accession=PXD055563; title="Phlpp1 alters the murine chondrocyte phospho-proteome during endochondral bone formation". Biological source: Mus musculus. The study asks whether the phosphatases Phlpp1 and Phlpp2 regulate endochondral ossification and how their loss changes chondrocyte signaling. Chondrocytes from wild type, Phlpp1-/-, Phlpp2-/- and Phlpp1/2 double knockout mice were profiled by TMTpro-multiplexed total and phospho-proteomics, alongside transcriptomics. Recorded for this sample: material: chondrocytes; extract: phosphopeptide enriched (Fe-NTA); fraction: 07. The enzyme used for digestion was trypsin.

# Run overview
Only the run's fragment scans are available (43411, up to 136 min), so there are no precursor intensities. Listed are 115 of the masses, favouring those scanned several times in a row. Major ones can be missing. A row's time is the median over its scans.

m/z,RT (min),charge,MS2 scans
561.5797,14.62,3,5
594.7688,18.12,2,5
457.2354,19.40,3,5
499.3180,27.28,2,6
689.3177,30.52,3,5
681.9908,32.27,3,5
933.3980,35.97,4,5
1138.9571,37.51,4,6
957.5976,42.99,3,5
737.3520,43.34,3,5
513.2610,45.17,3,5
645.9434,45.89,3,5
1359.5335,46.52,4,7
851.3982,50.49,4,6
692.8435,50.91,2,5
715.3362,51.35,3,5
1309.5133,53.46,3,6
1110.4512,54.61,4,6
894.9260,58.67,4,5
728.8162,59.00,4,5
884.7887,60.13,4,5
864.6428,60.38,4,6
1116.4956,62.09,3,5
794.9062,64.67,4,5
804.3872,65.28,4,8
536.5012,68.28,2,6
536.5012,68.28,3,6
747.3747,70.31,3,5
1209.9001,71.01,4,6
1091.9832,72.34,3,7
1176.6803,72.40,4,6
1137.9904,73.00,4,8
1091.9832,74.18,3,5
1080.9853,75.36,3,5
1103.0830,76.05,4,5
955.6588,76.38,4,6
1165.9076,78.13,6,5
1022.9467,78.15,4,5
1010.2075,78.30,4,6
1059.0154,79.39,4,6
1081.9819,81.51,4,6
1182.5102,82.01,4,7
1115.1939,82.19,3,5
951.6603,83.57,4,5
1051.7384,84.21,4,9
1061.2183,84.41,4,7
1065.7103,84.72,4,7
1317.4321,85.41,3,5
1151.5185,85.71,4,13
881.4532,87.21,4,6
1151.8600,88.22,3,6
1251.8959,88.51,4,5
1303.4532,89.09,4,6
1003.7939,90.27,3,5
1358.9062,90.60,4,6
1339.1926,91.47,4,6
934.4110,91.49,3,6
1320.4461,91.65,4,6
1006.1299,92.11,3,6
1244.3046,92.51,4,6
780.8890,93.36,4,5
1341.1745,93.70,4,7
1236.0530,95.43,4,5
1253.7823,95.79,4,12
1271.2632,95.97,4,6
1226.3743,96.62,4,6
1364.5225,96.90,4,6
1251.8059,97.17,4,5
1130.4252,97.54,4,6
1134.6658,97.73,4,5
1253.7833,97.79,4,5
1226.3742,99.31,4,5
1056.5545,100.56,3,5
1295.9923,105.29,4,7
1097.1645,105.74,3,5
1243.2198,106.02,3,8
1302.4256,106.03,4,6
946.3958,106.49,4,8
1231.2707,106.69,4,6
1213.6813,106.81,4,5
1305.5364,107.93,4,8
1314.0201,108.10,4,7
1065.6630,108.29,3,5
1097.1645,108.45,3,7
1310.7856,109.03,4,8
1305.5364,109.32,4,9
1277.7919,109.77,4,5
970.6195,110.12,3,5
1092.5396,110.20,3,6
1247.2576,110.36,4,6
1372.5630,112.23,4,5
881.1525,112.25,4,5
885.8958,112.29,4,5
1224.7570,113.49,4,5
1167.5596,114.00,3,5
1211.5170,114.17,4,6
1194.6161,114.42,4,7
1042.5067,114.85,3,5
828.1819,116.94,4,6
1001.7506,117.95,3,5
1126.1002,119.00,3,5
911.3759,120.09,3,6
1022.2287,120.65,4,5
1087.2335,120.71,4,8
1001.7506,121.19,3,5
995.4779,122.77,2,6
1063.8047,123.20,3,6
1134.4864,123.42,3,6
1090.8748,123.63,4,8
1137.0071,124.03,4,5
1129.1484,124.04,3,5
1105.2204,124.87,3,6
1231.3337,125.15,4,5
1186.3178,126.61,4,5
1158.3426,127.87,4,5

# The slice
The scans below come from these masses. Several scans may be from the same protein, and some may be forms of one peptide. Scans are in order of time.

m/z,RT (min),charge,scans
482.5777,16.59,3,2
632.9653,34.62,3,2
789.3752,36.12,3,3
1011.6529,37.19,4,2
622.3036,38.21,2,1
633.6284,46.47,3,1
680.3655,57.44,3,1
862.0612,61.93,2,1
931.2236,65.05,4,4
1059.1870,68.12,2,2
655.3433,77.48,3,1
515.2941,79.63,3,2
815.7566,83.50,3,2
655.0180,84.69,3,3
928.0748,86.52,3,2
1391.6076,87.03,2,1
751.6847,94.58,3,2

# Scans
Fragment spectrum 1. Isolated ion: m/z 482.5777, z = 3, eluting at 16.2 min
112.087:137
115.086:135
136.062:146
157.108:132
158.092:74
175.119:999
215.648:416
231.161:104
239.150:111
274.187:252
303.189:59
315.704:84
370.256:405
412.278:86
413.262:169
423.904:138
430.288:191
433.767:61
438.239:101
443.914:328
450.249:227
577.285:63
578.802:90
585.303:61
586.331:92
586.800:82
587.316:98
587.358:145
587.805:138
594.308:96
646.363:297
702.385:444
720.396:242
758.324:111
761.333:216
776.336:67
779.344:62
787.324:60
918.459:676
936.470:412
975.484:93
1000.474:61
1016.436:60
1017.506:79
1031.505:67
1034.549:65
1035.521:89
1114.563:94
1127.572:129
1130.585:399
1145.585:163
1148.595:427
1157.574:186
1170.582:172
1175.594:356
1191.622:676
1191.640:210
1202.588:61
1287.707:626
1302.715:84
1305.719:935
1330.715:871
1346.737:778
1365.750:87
Identified fragments: 175.119 -> y1 +R | 430.288 -> y3 +VR | 215.648 -> y3(2+) | 646.363 -> y5 +TD | 231.161 -> b1(2+) +(+304.21)-R | 1016.436 -> b6 | 157.108 -> y1-H2O | 158.092 -> y1-NH3 | 412.278 -> y3-H2O | 413.262 -> y3-NH3 | 587.358 -> b3-H3PO4 | 702.385 -> b4-H3PO4 | 918.459 -> b6-H3PO4 | 587.316 -> b8-H3PO4(2+) | 112.087 -> imm(R-NH3)
Top candidate: (+304.21)-RGS(+79.97)DTDVRR (moderate) / (+304.21)-RGSDT(+79.97)DVRR (very weak)
Localization is not certain.

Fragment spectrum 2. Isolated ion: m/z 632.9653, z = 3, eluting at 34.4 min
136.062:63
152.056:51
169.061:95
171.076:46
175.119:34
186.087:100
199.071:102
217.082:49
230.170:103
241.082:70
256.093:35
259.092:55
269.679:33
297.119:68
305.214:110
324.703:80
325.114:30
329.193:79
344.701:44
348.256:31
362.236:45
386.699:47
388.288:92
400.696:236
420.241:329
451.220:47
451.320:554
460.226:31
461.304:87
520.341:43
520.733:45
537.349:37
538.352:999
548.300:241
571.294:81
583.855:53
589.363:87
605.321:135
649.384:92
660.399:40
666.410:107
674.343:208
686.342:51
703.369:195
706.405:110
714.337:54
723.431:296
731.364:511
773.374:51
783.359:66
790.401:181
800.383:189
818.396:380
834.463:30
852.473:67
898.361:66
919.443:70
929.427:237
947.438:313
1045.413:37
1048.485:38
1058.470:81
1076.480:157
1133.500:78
Identified fragments: 451.320 -> y1 +K(+304.21) | 538.352 -> y2 +S | 269.679 -> y2(2+) | 666.410 -> y3 +Q | 723.431 -> y4 +G | 852.473 -> y5 +E | 420.241 -> b1 +(+304.21)-D | 548.300 -> b2 +Q | 605.321 -> b3 +G | 1045.413 -> b7 | 520.341 -> y2-H2O | 649.384 -> y3-NH3 | 324.703 -> y3-H2O(2+) | 706.405 -> y4-NH3 | 834.463 -> y5-H2O | 674.343 -> b4-H3PO4 | 731.364 -> b5-H3PO4 | 818.396 -> b6-H3PO4 | 898.361 -> b6-H2O | 947.438 -> b7-H3PO4 | 1076.480 -> b8-H3PO4 | 1133.500 -> b9-H3PO4 | 186.087 -> int QG | 199.071 -> int SE-H2O | 217.082 -> int SE | 241.082 -> int EE-H2O | 259.092 -> int EE | 305.214 -> intact tag
Top candidate: (+304.21)-DQGS(+79.97)GSEEGQSK(+304.21) (strong)

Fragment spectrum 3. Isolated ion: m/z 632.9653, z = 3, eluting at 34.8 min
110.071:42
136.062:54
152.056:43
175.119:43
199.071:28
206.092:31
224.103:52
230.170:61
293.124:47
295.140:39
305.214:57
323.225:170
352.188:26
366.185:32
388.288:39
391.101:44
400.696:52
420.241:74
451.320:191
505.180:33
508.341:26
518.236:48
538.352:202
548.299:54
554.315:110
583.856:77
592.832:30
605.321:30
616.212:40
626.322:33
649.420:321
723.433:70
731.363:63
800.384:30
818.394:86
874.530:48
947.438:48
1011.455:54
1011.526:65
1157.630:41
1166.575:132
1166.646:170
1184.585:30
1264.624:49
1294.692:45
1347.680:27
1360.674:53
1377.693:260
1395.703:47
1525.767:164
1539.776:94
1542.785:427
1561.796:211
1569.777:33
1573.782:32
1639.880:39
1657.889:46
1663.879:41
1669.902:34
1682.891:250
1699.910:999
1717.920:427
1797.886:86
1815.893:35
The same precursor as scan 2 and at about the same time. The peaks in common include that scan's b1, b2, b3, y1, y2 and y4.
Identified fragments: 451.320 -> y1 +K(+304.21) | 538.352 -> y2 +S | 723.433 -> y4 +GQ | 420.241 -> b1 +(+304.21)-D | 548.299 -> b2 +Q | 605.321 -> b3 +G | 731.363 -> b5-H3PO4 | 818.394 -> b6-H3PO4 | 947.438 -> b7-H3PO4 | 305.214 -> intact tag
Top candidate: (+304.21)-DQGS(+79.97)GSEEGQSK(+304.21) (strong)

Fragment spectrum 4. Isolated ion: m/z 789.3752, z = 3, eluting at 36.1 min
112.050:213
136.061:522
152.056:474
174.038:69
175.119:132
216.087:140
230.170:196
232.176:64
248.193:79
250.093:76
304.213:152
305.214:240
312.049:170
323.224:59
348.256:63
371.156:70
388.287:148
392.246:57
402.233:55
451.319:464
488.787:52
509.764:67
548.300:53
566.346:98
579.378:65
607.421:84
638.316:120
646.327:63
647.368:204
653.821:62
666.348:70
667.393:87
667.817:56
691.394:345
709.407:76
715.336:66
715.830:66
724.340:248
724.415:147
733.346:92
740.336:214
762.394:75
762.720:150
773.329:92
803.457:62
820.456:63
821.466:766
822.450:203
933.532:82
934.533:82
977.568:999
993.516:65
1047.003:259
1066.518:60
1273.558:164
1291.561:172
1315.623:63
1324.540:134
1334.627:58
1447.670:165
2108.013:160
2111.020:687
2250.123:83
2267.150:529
Identified fragments: 451.319 -> y1 +K(+304.21) | 566.346 -> y2 +D | 667.393 -> y3 +T | 724.415 -> y4 +G | 821.466 -> y5 +P | 993.516 -> y7 +GD | 773.329 -> b11(2+) | 803.457 -> y5-H2O | 402.233 -> y5-H2O(2+) | 509.764 -> b7-H3PO4(2+) | 638.316 -> b9-H3PO4(2+) | 1447.670 -> b11-H3PO4 | 724.340 -> b11-H3PO4(2+) | 371.156 -> int DPGT | 305.214 -> intact tag
Top candidate: (+304.21)-RSS(+79.97)SAENQEGDPGTDK(+304.21) (very weak) / (+304.21)-RSSS(+79.97)AENQEGDPGTDK(+304.21) (very weak) / (+304.21)-RS(+79.97)SSAENQEGDPGTDK(+304.21) (very weak)
Localization is not certain.

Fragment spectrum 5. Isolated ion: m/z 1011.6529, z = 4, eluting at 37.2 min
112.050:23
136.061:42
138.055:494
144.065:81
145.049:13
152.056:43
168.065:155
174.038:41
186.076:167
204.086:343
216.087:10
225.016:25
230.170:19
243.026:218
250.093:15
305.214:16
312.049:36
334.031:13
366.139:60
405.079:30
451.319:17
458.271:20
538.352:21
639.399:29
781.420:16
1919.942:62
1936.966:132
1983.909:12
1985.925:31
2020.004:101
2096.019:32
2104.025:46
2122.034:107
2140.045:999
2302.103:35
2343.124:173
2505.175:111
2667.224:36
Identified fragments: nothing assigned
Top candidate: no confident match

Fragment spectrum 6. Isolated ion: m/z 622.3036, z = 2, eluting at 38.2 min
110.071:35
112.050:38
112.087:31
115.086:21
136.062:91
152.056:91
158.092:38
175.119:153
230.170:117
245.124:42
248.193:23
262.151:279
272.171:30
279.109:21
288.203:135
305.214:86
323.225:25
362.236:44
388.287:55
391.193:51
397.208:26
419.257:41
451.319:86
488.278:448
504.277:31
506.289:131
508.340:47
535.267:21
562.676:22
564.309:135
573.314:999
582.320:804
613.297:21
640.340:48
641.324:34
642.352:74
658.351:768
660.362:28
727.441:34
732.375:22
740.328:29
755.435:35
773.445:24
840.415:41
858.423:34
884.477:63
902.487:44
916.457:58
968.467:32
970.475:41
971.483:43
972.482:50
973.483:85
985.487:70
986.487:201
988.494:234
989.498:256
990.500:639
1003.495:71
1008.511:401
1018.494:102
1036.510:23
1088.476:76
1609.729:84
Identified fragments: 175.119 -> y1 +R | 262.151 -> y2 +S | 391.193 -> y3 +E | 504.277 -> y4 +L | 658.351 -> y6 +PG | 362.236 -> b1 +(+304.21)-G | 419.257 -> b2 +G | 740.328 -> b5 +S(+79.97)PG | 158.092 -> y1-NH3 | 245.124 -> y2-NH3 | 640.340 -> y6-H2O | 641.324 -> y6-NH3 | 488.278 -> b3-H3PO4 | 642.352 -> b5-H3PO4 | 755.435 -> b6-H3PO4 | 884.477 -> b7-H3PO4 | 573.314 -> parent-H3PO4(2+) | 613.297 -> parent-H2O(2+) | 397.208 -> int PGLE | 112.087 -> imm(R-NH3) | 305.214 -> intact tag
Top candidate: (+304.21)-GGS(+79.97)PGLESR (very strong)

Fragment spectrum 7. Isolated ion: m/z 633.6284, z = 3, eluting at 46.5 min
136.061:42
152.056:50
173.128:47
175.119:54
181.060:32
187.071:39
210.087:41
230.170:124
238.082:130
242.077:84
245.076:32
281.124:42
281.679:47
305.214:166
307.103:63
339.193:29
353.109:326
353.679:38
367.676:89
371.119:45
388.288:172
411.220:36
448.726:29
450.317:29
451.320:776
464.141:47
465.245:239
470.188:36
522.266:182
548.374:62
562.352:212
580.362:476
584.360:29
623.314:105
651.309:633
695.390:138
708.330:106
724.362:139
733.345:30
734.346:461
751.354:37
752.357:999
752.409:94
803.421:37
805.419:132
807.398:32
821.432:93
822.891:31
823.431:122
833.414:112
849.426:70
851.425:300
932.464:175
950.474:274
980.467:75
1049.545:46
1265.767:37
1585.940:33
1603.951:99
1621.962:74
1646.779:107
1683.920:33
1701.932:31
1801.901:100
Identified fragments: 451.320 -> y1 +K(+304.21) | 580.362 -> y2 +E | 695.390 -> y3 +D | 752.409 -> y4 +G | 465.245 -> b1 +(+304.21)-C(+57.02) | 522.266 -> b2 +G | 651.309 -> b3 +E | 752.357 -> b4 +T | 851.425 -> b5 +V | 980.467 -> b6 +E | 562.352 -> y2-H2O | 281.679 -> y2-H2O(2+) | 339.193 -> y3-H2O(2+) | 821.432 -> y5-H3PO4 | 411.220 -> y5-H3PO4(2+) | 950.474 -> y6-H3PO4 | 1049.545 -> y7-H3PO4 | 734.346 -> b4-H2O | 833.414 -> b5-H2O | 623.314 -> a3 | 724.362 -> a4 | 823.431 -> a5 | 187.071 -> int GE | 245.076 -> int DE | 305.214 -> intact tag
Top candidate: (+304.21)-C(+57.02)GETVES(+79.97)GDEK(+304.21) (very strong)

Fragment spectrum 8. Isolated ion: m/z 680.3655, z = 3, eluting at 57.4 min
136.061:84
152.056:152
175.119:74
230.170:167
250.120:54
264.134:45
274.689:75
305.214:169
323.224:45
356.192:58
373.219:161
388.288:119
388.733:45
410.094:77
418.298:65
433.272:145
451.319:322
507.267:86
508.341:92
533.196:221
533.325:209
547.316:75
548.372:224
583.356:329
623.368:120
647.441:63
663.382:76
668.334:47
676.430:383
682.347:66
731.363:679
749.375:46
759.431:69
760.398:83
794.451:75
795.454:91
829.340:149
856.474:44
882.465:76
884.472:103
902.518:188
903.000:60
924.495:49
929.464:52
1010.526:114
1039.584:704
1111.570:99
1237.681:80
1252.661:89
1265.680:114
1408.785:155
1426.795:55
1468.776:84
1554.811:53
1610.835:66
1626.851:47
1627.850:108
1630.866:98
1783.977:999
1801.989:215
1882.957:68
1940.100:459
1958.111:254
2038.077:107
Identified fragments: 451.319 -> y1 +K(+304.21) | 676.430 -> y3 +PQ | 902.518 -> y5 +PE | 418.298 -> b1 +(+304.21)-I | 533.325 -> b2 +D | 388.733 -> b4(2+) +SR | 1408.785 -> y10-H3PO4 | 759.431 -> b4-NH3 | 1039.584 -> b7-H3PO4 | 1265.680 -> b9-H3PO4 | 305.214 -> intact tag
Top candidate: (+304.21)-IDSRPPS(+79.97)PEPQK(+304.21) (strong)

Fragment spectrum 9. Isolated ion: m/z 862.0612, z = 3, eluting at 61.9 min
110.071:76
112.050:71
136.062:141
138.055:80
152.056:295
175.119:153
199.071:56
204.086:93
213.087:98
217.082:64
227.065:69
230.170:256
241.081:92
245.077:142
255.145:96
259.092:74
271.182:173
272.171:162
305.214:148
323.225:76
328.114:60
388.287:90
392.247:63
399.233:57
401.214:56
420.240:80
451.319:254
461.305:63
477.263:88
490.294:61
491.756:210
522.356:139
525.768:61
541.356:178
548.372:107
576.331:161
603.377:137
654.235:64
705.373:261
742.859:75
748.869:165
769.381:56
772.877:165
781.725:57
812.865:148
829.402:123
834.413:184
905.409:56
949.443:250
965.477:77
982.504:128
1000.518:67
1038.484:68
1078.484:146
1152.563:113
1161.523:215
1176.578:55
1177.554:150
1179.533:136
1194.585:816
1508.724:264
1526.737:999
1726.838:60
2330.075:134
Identified fragments: 175.119 -> y1 +R | 272.171 -> y2 +P | 541.356 -> y4 +IR | 271.182 -> y4(2+) | 477.263 -> b2 +(+304.21)-GD | 576.331 -> b3 +V | 705.373 -> b4 +E | 834.413 -> b5 +E | 949.443 -> b6 +D | 1078.484 -> b7 +E | 1179.533 -> b8 +T | 255.145 -> y2-NH3 | 982.504 -> y8-H3PO4 | 491.756 -> y8-H3PO4(2+) | 1194.585 -> y10-H3PO4 | 769.381 -> y13-H3PO4(2+) | 1161.523 -> b8-H2O | 829.402 -> parent-H3PO4(3+) | 305.214 -> intact tag
Top candidate: (+304.21)-GDVEEDETIPDS(+79.97)EQDIRPR (very strong)

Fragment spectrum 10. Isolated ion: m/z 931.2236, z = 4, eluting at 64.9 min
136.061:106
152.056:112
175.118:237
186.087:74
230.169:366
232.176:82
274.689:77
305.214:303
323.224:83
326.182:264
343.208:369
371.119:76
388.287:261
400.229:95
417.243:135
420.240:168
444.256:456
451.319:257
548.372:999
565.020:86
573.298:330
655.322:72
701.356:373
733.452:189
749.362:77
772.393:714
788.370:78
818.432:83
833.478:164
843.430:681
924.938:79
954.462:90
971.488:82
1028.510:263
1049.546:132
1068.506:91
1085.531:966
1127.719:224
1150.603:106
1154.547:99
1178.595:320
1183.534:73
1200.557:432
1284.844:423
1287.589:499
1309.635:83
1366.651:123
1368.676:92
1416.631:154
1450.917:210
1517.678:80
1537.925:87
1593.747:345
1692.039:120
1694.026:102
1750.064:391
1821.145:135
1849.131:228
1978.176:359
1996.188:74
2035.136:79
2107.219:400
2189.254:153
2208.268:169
Identified fragments: 175.118 -> y1 +R | 343.208 -> y3 +PA | 444.256 -> y4 +T | 573.298 -> y5 +E | 701.356 -> y6 +Q | 772.393 -> y7 +A | 843.430 -> y8 +A | 971.488 -> y9 +Q | 1028.510 -> y10 +G | 1085.531 -> y11 +G | 1200.557 -> y12 +N(+0.98) | 1287.589 -> y13 +S | 1416.631 -> y14 +E | 420.240 -> b1 +(+304.21)-D | 1284.844 -> b3 +K(+304.21)K(+304.21) | 1996.188 -> b10 | 326.182 -> y3-NH3 | 954.462 -> y9-NH3 | 1068.506 -> y11-NH3 | 1183.534 -> y12-NH3 | 1450.917 -> b5-H2O | 1694.026 -> b7-NH3 | 1750.064 -> b8-H2O | 1849.131 -> b9-H2O | 1978.176 -> b10-H2O | 2107.219 -> b11-H2O | 2208.268 -> b12-H3PO4 | 186.087 -> int GQ | 305.214 -> intact tag
Top candidate: (+304.21)-DK(+304.21)K(+304.21)PSLEGVEET(+79.97)ESN(+0.98)GGQAAQETPAR (strong)

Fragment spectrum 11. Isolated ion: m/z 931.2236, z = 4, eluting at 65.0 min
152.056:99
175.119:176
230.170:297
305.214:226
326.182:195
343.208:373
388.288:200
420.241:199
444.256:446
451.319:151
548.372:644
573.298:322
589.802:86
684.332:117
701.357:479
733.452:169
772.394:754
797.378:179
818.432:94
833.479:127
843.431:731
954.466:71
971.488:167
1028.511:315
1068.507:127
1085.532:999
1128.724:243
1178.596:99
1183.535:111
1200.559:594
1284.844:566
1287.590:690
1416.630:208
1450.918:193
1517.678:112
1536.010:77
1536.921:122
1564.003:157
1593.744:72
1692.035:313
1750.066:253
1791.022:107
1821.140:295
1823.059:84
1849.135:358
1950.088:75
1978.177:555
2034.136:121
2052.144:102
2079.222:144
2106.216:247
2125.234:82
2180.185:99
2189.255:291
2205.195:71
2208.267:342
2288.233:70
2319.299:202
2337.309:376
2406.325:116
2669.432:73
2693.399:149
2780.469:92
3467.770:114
Same precursor as scan 10 and at about the same time. A modification may sit on another residue here, which would move the fragments between the two sites. Shared peaks include scan 10's y5, y6, y7, y8, y9, y10, y11 and y12.
Identified fragments: 175.119 -> y1 +R | 343.208 -> y3 +PA | 444.256 -> y4 +T | 573.298 -> y5 +E | 701.357 -> y6 +Q | 772.394 -> y7 +A | 843.431 -> y8 +A | 971.488 -> y9 +Q | 1028.511 -> y10 +G | 1085.532 -> y11 +G | 1200.559 -> y12 +N(+0.98) | 420.241 -> b1 +(+304.21)-D | 1284.844 -> b3 +K(+304.21)K(+304.21) | 2125.234 -> b11 | 326.182 -> y3-NH3 | 684.332 -> y6-NH3 | 954.466 -> y9-NH3 | 1068.507 -> y11-NH3 | 1183.535 -> y12-NH3 | 1450.918 -> b5-H2O | 1564.003 -> b6-H2O | 1750.066 -> b8-H2O | 1849.135 -> b9-H2O | 1978.177 -> b10-H2O | 2208.267 -> b12-H2O | 2337.309 -> b13-H2O | 305.214 -> intact tag
Top candidate: (+304.21)-DK(+304.21)K(+304.21)PSLEGVEETES(+79.97)N(+0.98)GGQAAQETPAR (strong)

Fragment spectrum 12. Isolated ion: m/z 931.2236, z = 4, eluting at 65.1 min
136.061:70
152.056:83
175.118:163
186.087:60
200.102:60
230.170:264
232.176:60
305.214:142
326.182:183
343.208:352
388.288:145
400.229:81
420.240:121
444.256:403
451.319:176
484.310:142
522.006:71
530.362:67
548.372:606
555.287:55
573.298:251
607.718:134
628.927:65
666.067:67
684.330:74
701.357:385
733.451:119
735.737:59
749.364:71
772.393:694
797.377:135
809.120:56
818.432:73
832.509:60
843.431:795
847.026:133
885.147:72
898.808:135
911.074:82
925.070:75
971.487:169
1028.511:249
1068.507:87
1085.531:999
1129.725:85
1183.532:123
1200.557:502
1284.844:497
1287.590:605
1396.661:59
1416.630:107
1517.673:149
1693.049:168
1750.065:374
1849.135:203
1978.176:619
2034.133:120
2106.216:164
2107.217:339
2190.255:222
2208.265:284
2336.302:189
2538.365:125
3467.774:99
Same precursor as scan 10 and at about the same time. Shared peaks include that scan's y7, y8, y9, y10, y11, y12, y13 and y14.
Identified fragments: 175.118 -> y1 +R | 343.208 -> y3 +PA | 444.256 -> y4 +T | 573.298 -> y5 +E | 701.357 -> y6 +Q | 772.393 -> y7 +A | 843.431 -> y8 +A | 971.487 -> y9 +Q | 1028.511 -> y10 +G | 1085.531 -> y11 +G | 1200.557 -> y12 +N(+0.98) | 1287.590 -> y13 +S | 1416.630 -> y14 +E | 420.240 -> b1 +(+304.21)-D | 1284.844 -> b3 +K(+304.21)K(+304.21) | 666.067 -> b10(3+) | 326.182 -> y3-NH3 | 555.287 -> y5-H2O | 684.330 -> y6-NH3 | 1068.507 -> y11-NH3 | 1183.532 -> y12-NH3 | 1693.049 -> b7-H2O | 847.026 -> b7-H2O(2+) | 1750.065 -> b8-H2O | 1849.135 -> b9-H2O | 925.070 -> b9-H2O(2+) | 1978.176 -> b10-H2O | 2107.217 -> b11-H2O | 2208.265 -> b12-H3PO4 | 186.087 -> int GQ | 200.102 -> int QA | 530.362 -> int K(+304.21)P | 305.214 -> intact tag
Top candidate: (+304.21)-DK(+304.21)K(+304.21)PSLEGVEET(+79.97)ESN(+0.98)GGQAAQETPAR (strong) / (+304.21)-DK(+304.21)K(+304.21)PS(+79.97)LEGVEETESNGGQAAQETPAR with an M+1 precursor (very weak)

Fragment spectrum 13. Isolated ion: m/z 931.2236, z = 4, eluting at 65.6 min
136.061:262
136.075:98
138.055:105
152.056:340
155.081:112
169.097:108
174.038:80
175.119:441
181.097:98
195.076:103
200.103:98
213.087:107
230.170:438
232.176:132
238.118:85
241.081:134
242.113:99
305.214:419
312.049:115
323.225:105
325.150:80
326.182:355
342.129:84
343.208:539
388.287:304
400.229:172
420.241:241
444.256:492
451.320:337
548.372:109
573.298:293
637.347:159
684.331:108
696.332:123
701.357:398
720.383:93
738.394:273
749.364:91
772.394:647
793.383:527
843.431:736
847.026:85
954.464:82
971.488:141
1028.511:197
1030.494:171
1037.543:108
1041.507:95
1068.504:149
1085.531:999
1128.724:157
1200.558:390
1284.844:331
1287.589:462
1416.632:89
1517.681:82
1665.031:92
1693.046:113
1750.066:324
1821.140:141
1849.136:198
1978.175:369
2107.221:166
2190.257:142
The same precursor as scan 10. A modification may sit on another residue here, which would move the fragments between the two sites. Recurring here: scan 10's y7, y8, y9, y10, y11, y12, y13 and y14.
Identified fragments: 175.119 -> y1 +R | 343.208 -> y3 +PA | 444.256 -> y4 +T | 573.298 -> y5 +E | 701.357 -> y6 +Q | 772.394 -> y7 +A | 843.431 -> y8 +A | 971.488 -> y9 +Q | 1028.511 -> y10 +G | 1085.531 -> y11 +G | 1200.558 -> y12 +N(+0.98) | 1287.589 -> y13 +S | 1416.632 -> y14 +E | 1517.681 -> y15 +T | 420.241 -> b1 +(+304.21)-D | 1284.844 -> b3 +K(+304.21)K(+304.21) | 326.182 -> y3-NH3 | 684.331 -> y6-NH3 | 954.464 -> y9-NH3 | 1068.504 -> y11-NH3 | 1693.046 -> b7-H3PO4 | 847.026 -> b7-H3PO4(2+) | 1750.066 -> b8-H3PO4 | 1849.136 -> b9-H3PO4 | 1978.175 -> b10-H3PO4 | 2107.221 -> b11-H3PO4 | 169.097 -> int PA | 200.103 -> int QA | 305.214 -> intact tag
Top candidate: (+304.21)-DK(+304.21)K(+304.21)PS(+79.97)LEGVEETESN(+0.98)GGQAAQETPAR (strong)

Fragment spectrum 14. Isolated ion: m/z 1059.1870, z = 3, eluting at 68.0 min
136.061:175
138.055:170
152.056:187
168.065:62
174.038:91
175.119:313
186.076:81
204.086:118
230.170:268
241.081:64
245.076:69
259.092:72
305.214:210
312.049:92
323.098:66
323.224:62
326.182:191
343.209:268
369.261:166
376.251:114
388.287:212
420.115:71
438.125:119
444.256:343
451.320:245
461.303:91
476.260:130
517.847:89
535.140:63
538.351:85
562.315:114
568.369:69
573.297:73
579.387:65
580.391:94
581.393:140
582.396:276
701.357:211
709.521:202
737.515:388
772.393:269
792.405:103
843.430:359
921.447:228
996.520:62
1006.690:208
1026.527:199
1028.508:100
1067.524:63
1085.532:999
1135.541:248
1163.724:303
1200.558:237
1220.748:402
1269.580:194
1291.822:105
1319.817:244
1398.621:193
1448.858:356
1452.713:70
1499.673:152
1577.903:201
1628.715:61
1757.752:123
Identified fragments: 175.119 -> y1 +R | 343.209 -> y3 +PA | 444.256 -> y4 +T | 573.297 -> y5 +E | 701.357 -> y6 +Q | 772.393 -> y7 +A | 843.430 -> y8 +A | 1028.508 -> y10 +GQ | 1085.532 -> y11 +G | 1200.558 -> y12 +N(+0.98) | 737.515 -> b1 +(+304.21)-K(+304.21) | 369.261 -> b1(2+) | 461.303 -> b3(2+) +PS | 517.847 -> b4(2+) +L | 1163.724 -> b5 +E | 1220.748 -> b6 +G | 1319.817 -> b7 +V | 1448.858 -> b8 +E | 1577.903 -> b9 +E | 326.182 -> y3-NH3 | 1067.524 -> y11-H2O | 1269.580 -> y13-H3PO4 | 1398.621 -> y14-H3PO4 | 1499.673 -> y15-H3PO4 | 1628.715 -> y16-H3PO4 | 1757.752 -> y17-H3PO4 | 996.520 -> b13-H3PO4(2+) | 709.521 -> a1 | 1291.822 -> a7 | 241.081 -> int EE-H2O | 259.092 -> int EE | 305.214 -> intact tag
Top candidate: (+304.21)-K(+304.21)PSLEGVEETES(+79.97)N(+0.98)GGQAAQETPAR with an M+1 precursor (strong)

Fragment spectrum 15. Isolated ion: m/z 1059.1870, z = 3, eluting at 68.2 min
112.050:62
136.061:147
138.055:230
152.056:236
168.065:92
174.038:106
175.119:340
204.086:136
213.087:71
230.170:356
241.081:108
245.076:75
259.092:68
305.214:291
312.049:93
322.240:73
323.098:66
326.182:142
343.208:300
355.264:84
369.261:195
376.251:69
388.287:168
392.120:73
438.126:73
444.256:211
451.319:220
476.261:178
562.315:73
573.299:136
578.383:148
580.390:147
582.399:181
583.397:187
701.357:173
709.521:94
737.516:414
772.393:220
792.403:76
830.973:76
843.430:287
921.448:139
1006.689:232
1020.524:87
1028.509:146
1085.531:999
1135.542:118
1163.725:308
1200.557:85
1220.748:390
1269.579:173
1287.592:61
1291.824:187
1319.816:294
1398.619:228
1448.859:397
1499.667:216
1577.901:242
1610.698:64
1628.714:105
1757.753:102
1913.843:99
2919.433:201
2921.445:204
Identified fragments: 175.119 -> y1 +R | 343.208 -> y3 +PA | 444.256 -> y4 +T | 573.299 -> y5 +E | 701.357 -> y6 +Q | 772.393 -> y7 +A | 843.430 -> y8 +A | 1028.509 -> y10 +GQ | 1085.531 -> y11 +G | 1200.557 -> y12 +N(+0.98) | 737.516 -> b1 +(+304.21)-K(+304.21) | 369.261 -> b1(2+) | 1163.725 -> b5 | 1220.748 -> b6 +G | 1319.816 -> b7 +V | 1448.859 -> b8 +E | 1577.901 -> b9 +E | 326.182 -> y3-NH3 | 1269.579 -> y13-H3PO4 | 1398.619 -> y14-H3PO4 | 1499.667 -> y15-H3PO4 | 1628.714 -> y16-H3PO4 | 1757.753 -> y17-H3PO4 | 1913.843 -> y19-H3PO4 | 830.973 -> b10-H2O(2+) | 709.521 -> a1 | 1291.824 -> a7 | 241.081 -> int EE-H2O | 259.092 -> int EE | 305.214 -> intact tag
Top candidate: (+304.21)-K(+304.21)PSLEGVEETES(+79.97)N(+0.98)GGQAAQETPAR with an M+1 precursor (strong)

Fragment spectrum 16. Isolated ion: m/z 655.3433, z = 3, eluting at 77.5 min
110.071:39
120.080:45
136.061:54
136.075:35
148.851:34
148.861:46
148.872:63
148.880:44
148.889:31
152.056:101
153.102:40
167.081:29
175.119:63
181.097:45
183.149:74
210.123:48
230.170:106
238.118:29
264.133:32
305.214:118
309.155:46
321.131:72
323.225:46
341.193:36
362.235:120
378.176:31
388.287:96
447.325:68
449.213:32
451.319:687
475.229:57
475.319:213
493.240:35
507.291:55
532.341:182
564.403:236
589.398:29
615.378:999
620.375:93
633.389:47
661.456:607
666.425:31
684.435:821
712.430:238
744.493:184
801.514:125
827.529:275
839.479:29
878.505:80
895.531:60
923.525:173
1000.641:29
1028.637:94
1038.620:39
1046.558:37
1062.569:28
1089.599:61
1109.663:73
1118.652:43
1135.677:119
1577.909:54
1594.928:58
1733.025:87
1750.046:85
Identified fragments: 451.319 -> y1 +K(+304.21) | 564.403 -> y2 +I | 661.456 -> y3 +P | 362.235 -> b1 +(+304.21)-G | 475.319 -> b2 +I | 532.341 -> b3 +G | 744.493 -> y4-H3PO4 | 615.378 -> b4-H3PO4 | 712.430 -> b5-H3PO4 | 923.525 -> b7-H3PO4 | 447.325 -> a2 | 309.155 -> int PPN | 305.214 -> intact tag
Top candidate: (+304.21)-GIGT(+79.97)PPNTT(+79.97)PIK(+304.21) (moderate) / (+304.21)-GIGTPPNT(+79.97)T(+79.97)PIK(+304.21) (very weak)
Localization is not certain.

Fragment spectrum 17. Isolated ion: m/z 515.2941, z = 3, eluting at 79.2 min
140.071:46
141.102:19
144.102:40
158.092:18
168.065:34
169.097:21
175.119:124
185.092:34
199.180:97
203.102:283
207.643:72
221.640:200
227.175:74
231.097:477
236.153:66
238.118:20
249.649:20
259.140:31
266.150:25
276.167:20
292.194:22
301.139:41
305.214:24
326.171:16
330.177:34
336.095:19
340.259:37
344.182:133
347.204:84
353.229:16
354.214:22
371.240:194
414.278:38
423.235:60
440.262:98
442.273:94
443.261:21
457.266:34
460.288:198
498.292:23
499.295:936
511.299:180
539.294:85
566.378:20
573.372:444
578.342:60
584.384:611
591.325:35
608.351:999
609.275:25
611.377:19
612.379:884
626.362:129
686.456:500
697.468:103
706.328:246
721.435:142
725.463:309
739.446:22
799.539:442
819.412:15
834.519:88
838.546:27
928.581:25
Identified fragments: 175.119 -> y1 +R | 371.240 -> y3 +PV | 609.275 -> y5 +AS(+79.97) | 706.328 -> y6 +P | 819.412 -> y7 +L | 442.273 -> b1 +(+304.21)-H | 221.640 -> b1(2+) | 499.295 -> b2 +G | 612.379 -> b3 +L | 725.463 -> b4 +L | 838.546 -> b5 +L | 158.092 -> y1-NH3 | 353.229 -> y3-H2O | 354.214 -> y3-NH3 | 440.262 -> y4-H3PO4 | 511.299 -> y5-H3PO4 | 608.351 -> y6-H3PO4 | 721.435 -> y7-H3PO4 | 834.519 -> y8-H3PO4 | 414.278 -> a1 | 584.384 -> a3 | 697.468 -> a4 | 141.102 -> int PA-CO | 169.097 -> int PA | 199.180 -> int LL-CO | 227.175 -> int LL | 336.095 -> int PAS(+79.97) | 340.259 -> int LLL | 305.214 -> intact tag
Top candidate: (+304.21)-HGLLLPAS(+79.97)PVR (very strong)

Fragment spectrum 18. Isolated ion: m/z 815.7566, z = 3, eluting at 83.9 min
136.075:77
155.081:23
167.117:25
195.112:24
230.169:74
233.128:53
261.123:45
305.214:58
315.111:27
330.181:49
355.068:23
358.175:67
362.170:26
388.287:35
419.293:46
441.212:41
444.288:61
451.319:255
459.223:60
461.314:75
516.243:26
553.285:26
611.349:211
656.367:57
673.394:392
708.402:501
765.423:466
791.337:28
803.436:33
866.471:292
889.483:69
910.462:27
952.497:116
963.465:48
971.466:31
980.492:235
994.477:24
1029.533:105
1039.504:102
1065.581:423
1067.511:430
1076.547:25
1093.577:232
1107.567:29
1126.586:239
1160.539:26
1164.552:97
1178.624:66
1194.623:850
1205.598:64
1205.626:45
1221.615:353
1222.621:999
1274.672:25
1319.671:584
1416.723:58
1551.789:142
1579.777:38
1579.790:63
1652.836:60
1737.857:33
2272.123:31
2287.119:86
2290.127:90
Identified fragments: nothing assigned
Top candidate: none found

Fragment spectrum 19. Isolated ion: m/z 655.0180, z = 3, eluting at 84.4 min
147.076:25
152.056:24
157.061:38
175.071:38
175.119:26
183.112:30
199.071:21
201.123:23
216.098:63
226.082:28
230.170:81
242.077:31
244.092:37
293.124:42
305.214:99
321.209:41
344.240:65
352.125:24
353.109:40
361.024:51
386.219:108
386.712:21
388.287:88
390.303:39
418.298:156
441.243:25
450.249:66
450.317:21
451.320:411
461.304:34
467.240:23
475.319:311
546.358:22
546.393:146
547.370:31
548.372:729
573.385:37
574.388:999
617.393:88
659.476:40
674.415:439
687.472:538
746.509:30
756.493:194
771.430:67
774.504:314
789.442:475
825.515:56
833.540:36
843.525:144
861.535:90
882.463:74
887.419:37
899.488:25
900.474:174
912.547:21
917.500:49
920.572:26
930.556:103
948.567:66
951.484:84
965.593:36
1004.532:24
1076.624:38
Identified fragments: 451.320 -> y1 +K(+304.21) | 548.372 -> y2 +P | 887.419 -> y5 +N(+0.98)GS(+79.97) | 418.298 -> b1 +(+304.21)-L | 475.319 -> b2 +G | 574.388 -> b3 +V | 687.472 -> b4 +L | 774.504 -> b5 +S | 861.535 -> b6 +S | 948.567 -> b7 +S | 1076.624 -> b8 +Q | 617.393 -> y3-H3PO4 | 674.415 -> y4-H3PO4 | 789.442 -> y5-H3PO4 | 917.500 -> y6-H3PO4 | 1004.532 -> y7-H3PO4 | 756.493 -> b5-H2O | 843.525 -> b6-H2O | 930.556 -> b7-H2O | 390.303 -> a1 | 546.393 -> a3 | 659.476 -> a4 | 746.509 -> a5 | 833.540 -> a6 | 920.572 -> a7 | 147.076 -> int SS-CO | 157.061 -> int SS-H2O | 175.071 -> int SS | 183.112 -> int LS-H2O | 201.123 -> int LS | 216.098 -> int SQ | 244.092 -> int QN(+0.98) | 305.214 -> intact tag
Top candidate: (+304.21)-LGVLSSSQN(+0.98)GS(+79.97)PK(+304.21) (strong)

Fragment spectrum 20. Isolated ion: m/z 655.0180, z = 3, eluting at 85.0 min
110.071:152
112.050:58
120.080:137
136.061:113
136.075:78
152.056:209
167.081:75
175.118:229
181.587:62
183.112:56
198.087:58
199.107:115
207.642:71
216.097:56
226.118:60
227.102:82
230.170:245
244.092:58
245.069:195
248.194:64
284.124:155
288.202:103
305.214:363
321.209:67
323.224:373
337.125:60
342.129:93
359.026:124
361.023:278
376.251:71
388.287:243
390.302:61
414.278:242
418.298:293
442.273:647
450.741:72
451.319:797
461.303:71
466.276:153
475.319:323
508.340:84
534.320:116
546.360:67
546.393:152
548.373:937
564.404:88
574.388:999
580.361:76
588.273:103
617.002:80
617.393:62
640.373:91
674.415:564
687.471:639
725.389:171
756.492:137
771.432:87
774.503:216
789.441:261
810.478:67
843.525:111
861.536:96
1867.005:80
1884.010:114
Same precursor as scan 19. A modification may sit on another residue here, which would move the fragments between the two sites. The peaks in common include that scan's b1, b2, b3, b4, b5, b6, y1 and y2.
Identified fragments: 451.319 -> y1 +K(+304.21) | 548.373 -> y2 +P | 418.298 -> b1 +(+304.21)-L | 475.319 -> b2 +G | 574.388 -> b3 +V | 687.471 -> b4 +L | 774.503 -> b5 +S | 861.536 -> b6 +S | 617.393 -> y3-H2O | 674.415 -> y4-H2O | 789.441 -> y5-H2O | 756.492 -> b5-H2O | 843.525 -> b6-H2O | 390.302 -> a1 | 546.393 -> a3 | 216.097 -> int QN(+0.98)-CO | 244.092 -> int QN(+0.98) | 305.214 -> intact tag
Top candidate: (+304.21)-LGVLSSS(+79.97)QN(+0.98)GSPK(+304.21) (moderate) / (+304.21)-LGVLSSS(+79.97)Q(+0.98)NGSPK(+304.21) (very weak)

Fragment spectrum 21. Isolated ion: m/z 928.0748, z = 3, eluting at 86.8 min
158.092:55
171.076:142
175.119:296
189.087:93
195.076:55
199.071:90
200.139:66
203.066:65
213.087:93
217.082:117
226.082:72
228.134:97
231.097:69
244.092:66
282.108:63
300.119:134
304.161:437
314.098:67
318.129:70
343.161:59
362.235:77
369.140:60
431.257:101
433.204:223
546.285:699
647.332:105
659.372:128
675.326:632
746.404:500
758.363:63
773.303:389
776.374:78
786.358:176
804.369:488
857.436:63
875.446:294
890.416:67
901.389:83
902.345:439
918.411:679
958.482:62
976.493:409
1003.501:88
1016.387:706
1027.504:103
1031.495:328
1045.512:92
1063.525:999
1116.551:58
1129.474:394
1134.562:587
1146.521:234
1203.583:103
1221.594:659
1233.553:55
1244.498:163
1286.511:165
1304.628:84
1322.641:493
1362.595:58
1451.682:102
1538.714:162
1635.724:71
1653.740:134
Identified fragments: 175.119 -> y1 +R | 304.161 -> y2 +E | 433.204 -> y3 +E | 546.285 -> y4 +L | 659.372 -> y5 +L | 746.404 -> y6 +S | 875.446 -> y7 +E | 976.493 -> y8 +T | 1063.525 -> y9 +S | 1134.562 -> y10 +A | 1221.594 -> y11 +S | 1322.641 -> y12 +T | 1451.682 -> y13 +E | 1538.714 -> y14 +S | 1653.740 -> y15 +D | 362.235 -> b1 +(+304.21)-G | 773.303 -> b4 +S(+79.97)DE | 902.345 -> b5 +E | 1016.387 -> b6 +N | 1129.474 -> b7 +L | 1244.498 -> b8 +D | 158.092 -> y1-NH3 | 857.436 -> y7-H2O | 958.482 -> y8-H2O | 1045.512 -> y9-H2O | 1116.551 -> y10-H2O | 1203.583 -> y11-H2O | 1304.628 -> y12-H2O | 1635.724 -> y15-H2O | 431.257 -> b2-H3PO4 | 675.326 -> b4-H3PO4 | 804.369 -> b5-H3PO4 | 918.411 -> b6-H3PO4 | 1031.495 -> b7-H3PO4 | 1146.521 -> b8-H3PO4 | 1233.553 -> b9-H3PO4 | 1362.595 -> b10-H3PO4 | 171.076 -> int TS-H2O | 189.087 -> int TS | 199.071 -> int SE-H2O | 200.139 -> int NL-CO | 203.066 -> int DS | 213.087 -> int ET-H2O | 217.082 -> int SE | 226.082 -> int EN-H2O | 228.134 -> int NL | 231.097 -> int ET | 244.092 -> int EN | 300.119 -> int SET-H2O | 318.129 -> int SET | 343.161 -> int NLD
Top candidate: (+304.21)-GS(+79.97)DEENLDSETSASTESLLEER (very strong)

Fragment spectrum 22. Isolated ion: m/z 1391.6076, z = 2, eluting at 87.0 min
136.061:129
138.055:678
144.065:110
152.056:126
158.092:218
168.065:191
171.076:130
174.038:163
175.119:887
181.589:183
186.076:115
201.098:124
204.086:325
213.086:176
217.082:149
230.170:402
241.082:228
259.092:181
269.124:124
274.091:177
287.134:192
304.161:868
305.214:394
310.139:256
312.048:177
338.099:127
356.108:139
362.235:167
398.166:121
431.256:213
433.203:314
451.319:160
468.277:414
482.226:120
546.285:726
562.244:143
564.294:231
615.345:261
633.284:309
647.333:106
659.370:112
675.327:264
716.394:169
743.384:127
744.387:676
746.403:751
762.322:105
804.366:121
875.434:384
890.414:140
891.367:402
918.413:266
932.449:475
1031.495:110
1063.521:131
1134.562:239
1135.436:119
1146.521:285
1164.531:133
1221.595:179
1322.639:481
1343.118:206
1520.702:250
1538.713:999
Same neutral mass as scan 21, in a different charge state and at about the same time. Recurring here: scan 21's y4, y5, y6, y9, y10, y11, y12 and y14.
Identified fragments: 175.119 -> y1 +R | 304.161 -> y2 +E | 433.203 -> y3 +E | 546.285 -> y4 +L | 659.370 -> y5 +L | 746.403 -> y6 +S | 1063.521 -> y9 +STE | 1134.562 -> y10 +A | 1221.595 -> y11 +S | 1322.639 -> y12 +T | 1538.713 -> y14 +SE | 362.235 -> b1 +(+304.21)-G | 158.092 -> y1-NH3 | 287.134 -> y2-NH3 | 1520.702 -> y14-H2O | 431.256 -> b2-H3PO4 | 675.327 -> b4-H3PO4 | 804.366 -> b5-H3PO4 | 918.413 -> b6-H3PO4 | 1031.495 -> b7-H3PO4 | 1146.521 -> b8-H3PO4 | 217.082 -> int SE | 241.082 -> int EE-H2O | 259.092 -> int EE | 305.214 -> intact tag
Top candidate: (+304.21)-GS(+79.97)DEENLDSETSASTESLLEER (very strong)

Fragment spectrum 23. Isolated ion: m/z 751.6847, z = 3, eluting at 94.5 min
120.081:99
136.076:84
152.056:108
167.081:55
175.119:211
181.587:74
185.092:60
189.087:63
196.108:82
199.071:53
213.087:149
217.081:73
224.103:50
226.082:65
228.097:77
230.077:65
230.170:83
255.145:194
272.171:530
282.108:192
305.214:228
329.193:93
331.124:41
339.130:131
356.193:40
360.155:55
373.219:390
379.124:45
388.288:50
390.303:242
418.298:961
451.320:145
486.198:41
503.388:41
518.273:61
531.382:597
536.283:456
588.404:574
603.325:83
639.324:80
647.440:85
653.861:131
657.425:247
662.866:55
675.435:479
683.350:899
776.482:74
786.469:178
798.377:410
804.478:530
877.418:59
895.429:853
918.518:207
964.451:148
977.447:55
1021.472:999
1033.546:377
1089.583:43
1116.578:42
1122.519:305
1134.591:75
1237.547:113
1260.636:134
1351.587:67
Identified fragments: 175.119 -> y1 +R | 272.171 -> y2 +P | 373.219 -> y3 +T | 536.283 -> y4 +Y | 683.350 -> y5 +F | 798.377 -> y6 +D | 895.429 -> y7 +P | 418.298 -> b1 +(+304.21)-L | 531.382 -> b2 +L | 588.404 -> b3 +G | 675.435 -> b4 +S | 804.478 -> b5 +E | 918.518 -> b6 +N | 1033.546 -> b7 +D | 1134.591 -> b8 +T | 255.145 -> y2-NH3 | 356.193 -> y3-NH3 | 518.273 -> y4-H2O | 877.418 -> y7-H2O | 964.451 -> y8-H3PO4 | 1021.472 -> y9-H3PO4 | 1122.519 -> y10-H3PO4 | 1237.547 -> y11-H3PO4 | 1351.587 -> y12-H3PO4 | 657.425 -> b4-H2O | 786.469 -> b5-H2O | 1116.578 -> b8-H2O | 1260.636 -> b10-H3PO4 | 390.303 -> a1 | 503.388 -> a2 | 647.440 -> a4 | 776.482 -> a5 | 185.092 -> int PD-CO | 189.087 -> int SE-CO | 199.071 -> int SE-H2O | 213.087 -> int PD | 217.081 -> int SE | 230.077 -> int ND | 331.124 -> int SEN | 360.155 -> int PDF | 120.081 -> imm(F) | 136.076 -> imm(Y) | 305.214 -> intact tag
Top candidate: (+304.21)-LLGSENDTGS(+79.97)PDFYTPR (very strong)

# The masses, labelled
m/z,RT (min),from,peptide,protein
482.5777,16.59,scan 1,(+304.21)-RGS(+79.97)DTDVRR (site uncertain),Rock2
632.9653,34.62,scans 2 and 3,(+304.21)-DQGS(+79.97)GSEEGQSK(+304.21),Zfhx3
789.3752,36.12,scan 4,(+304.21)-RSS(+79.97)SAENQEGDPGTDK(+304.21) (site uncertain),Nsd2
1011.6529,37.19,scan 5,unknown,-
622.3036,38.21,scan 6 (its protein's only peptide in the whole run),(+304.21)-GGS(+79.97)PGLESR,Phc3 (rests on one peptide)
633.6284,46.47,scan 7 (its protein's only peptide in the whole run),(+304.21)-C(+57.02)GETVES(+79.97)GDEK(+304.21),Dbr1 (rests on one peptide)
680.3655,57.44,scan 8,(+304.21)-IDSRPPS(+79.97)PEPQK(+304.21),Zfhx3
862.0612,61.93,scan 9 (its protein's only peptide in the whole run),(+304.21)-GDVEEDETIPDS(+79.97)EQDIRPR,Tnpo1 (rests on one peptide)
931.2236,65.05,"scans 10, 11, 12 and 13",(+304.21)-DK(+304.21)K(+304.21)PS(+79.97)LEGVEETESN(+0.98)GGQAAQETPAR,Myo9b
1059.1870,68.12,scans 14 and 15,(+304.21)-K(+304.21)PSLEGVEETES(+79.97)N(+0.98)GGQAAQETPAR with an M+1 precursor,Myo9b
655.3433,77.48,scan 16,(+304.21)-GIGT(+79.97)PPNTT(+79.97)PIK(+304.21) (site uncertain),Nsd2
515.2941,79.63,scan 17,(+304.21)-HGLLLPAS(+79.97)PVR,Pabir1
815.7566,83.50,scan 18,unknown,-
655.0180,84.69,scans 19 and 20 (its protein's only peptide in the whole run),(+304.21)-LGVLSSSQN(+0.98)GS(+79.97)PK(+304.21),Phc3 (rests on one peptide)
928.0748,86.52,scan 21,(+304.21)-GS(+79.97)DEENLDSETSASTESLLEER,Myo9b
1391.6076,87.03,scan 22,(+304.21)-GS(+79.97)DEENLDSETSASTESLLEER,Myo9b
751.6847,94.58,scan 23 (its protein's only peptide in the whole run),(+304.21)-LLGSENDTGS(+79.97)PDFYTPR,Frmd4a (rests on one peptide)

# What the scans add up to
- Scans 2, 3 and 8: 2 peptides of Zinc finger homeobox protein 3 (Zfhx3, Q61329). These scans cover residues 1173-1184 and 2231-2242 of its 3726 residues.
- Scans 4 and 16: 2 peptides of Histone-lysine N-methyltransferase NSD2 (Nsd2, Q8BVE8). These scans cover residues 107-118 and 405-420 of its 1365 residues.
- Scans 6, 19 and 20: 2 peptides of Polyhomeotic-like protein 3 (Phc3, Q8CHP6). These scans cover residues 221-233 and 267-275 of its 981 residues.
- Scans 10, 11, 12, 13, 14, 15, 21 and 22: 3 peptides of Unconventional myosin-IXb (Myo9b, Q9QY06). These scans cover residues 1392-1417 and 1948-1969 of its 2114 residues.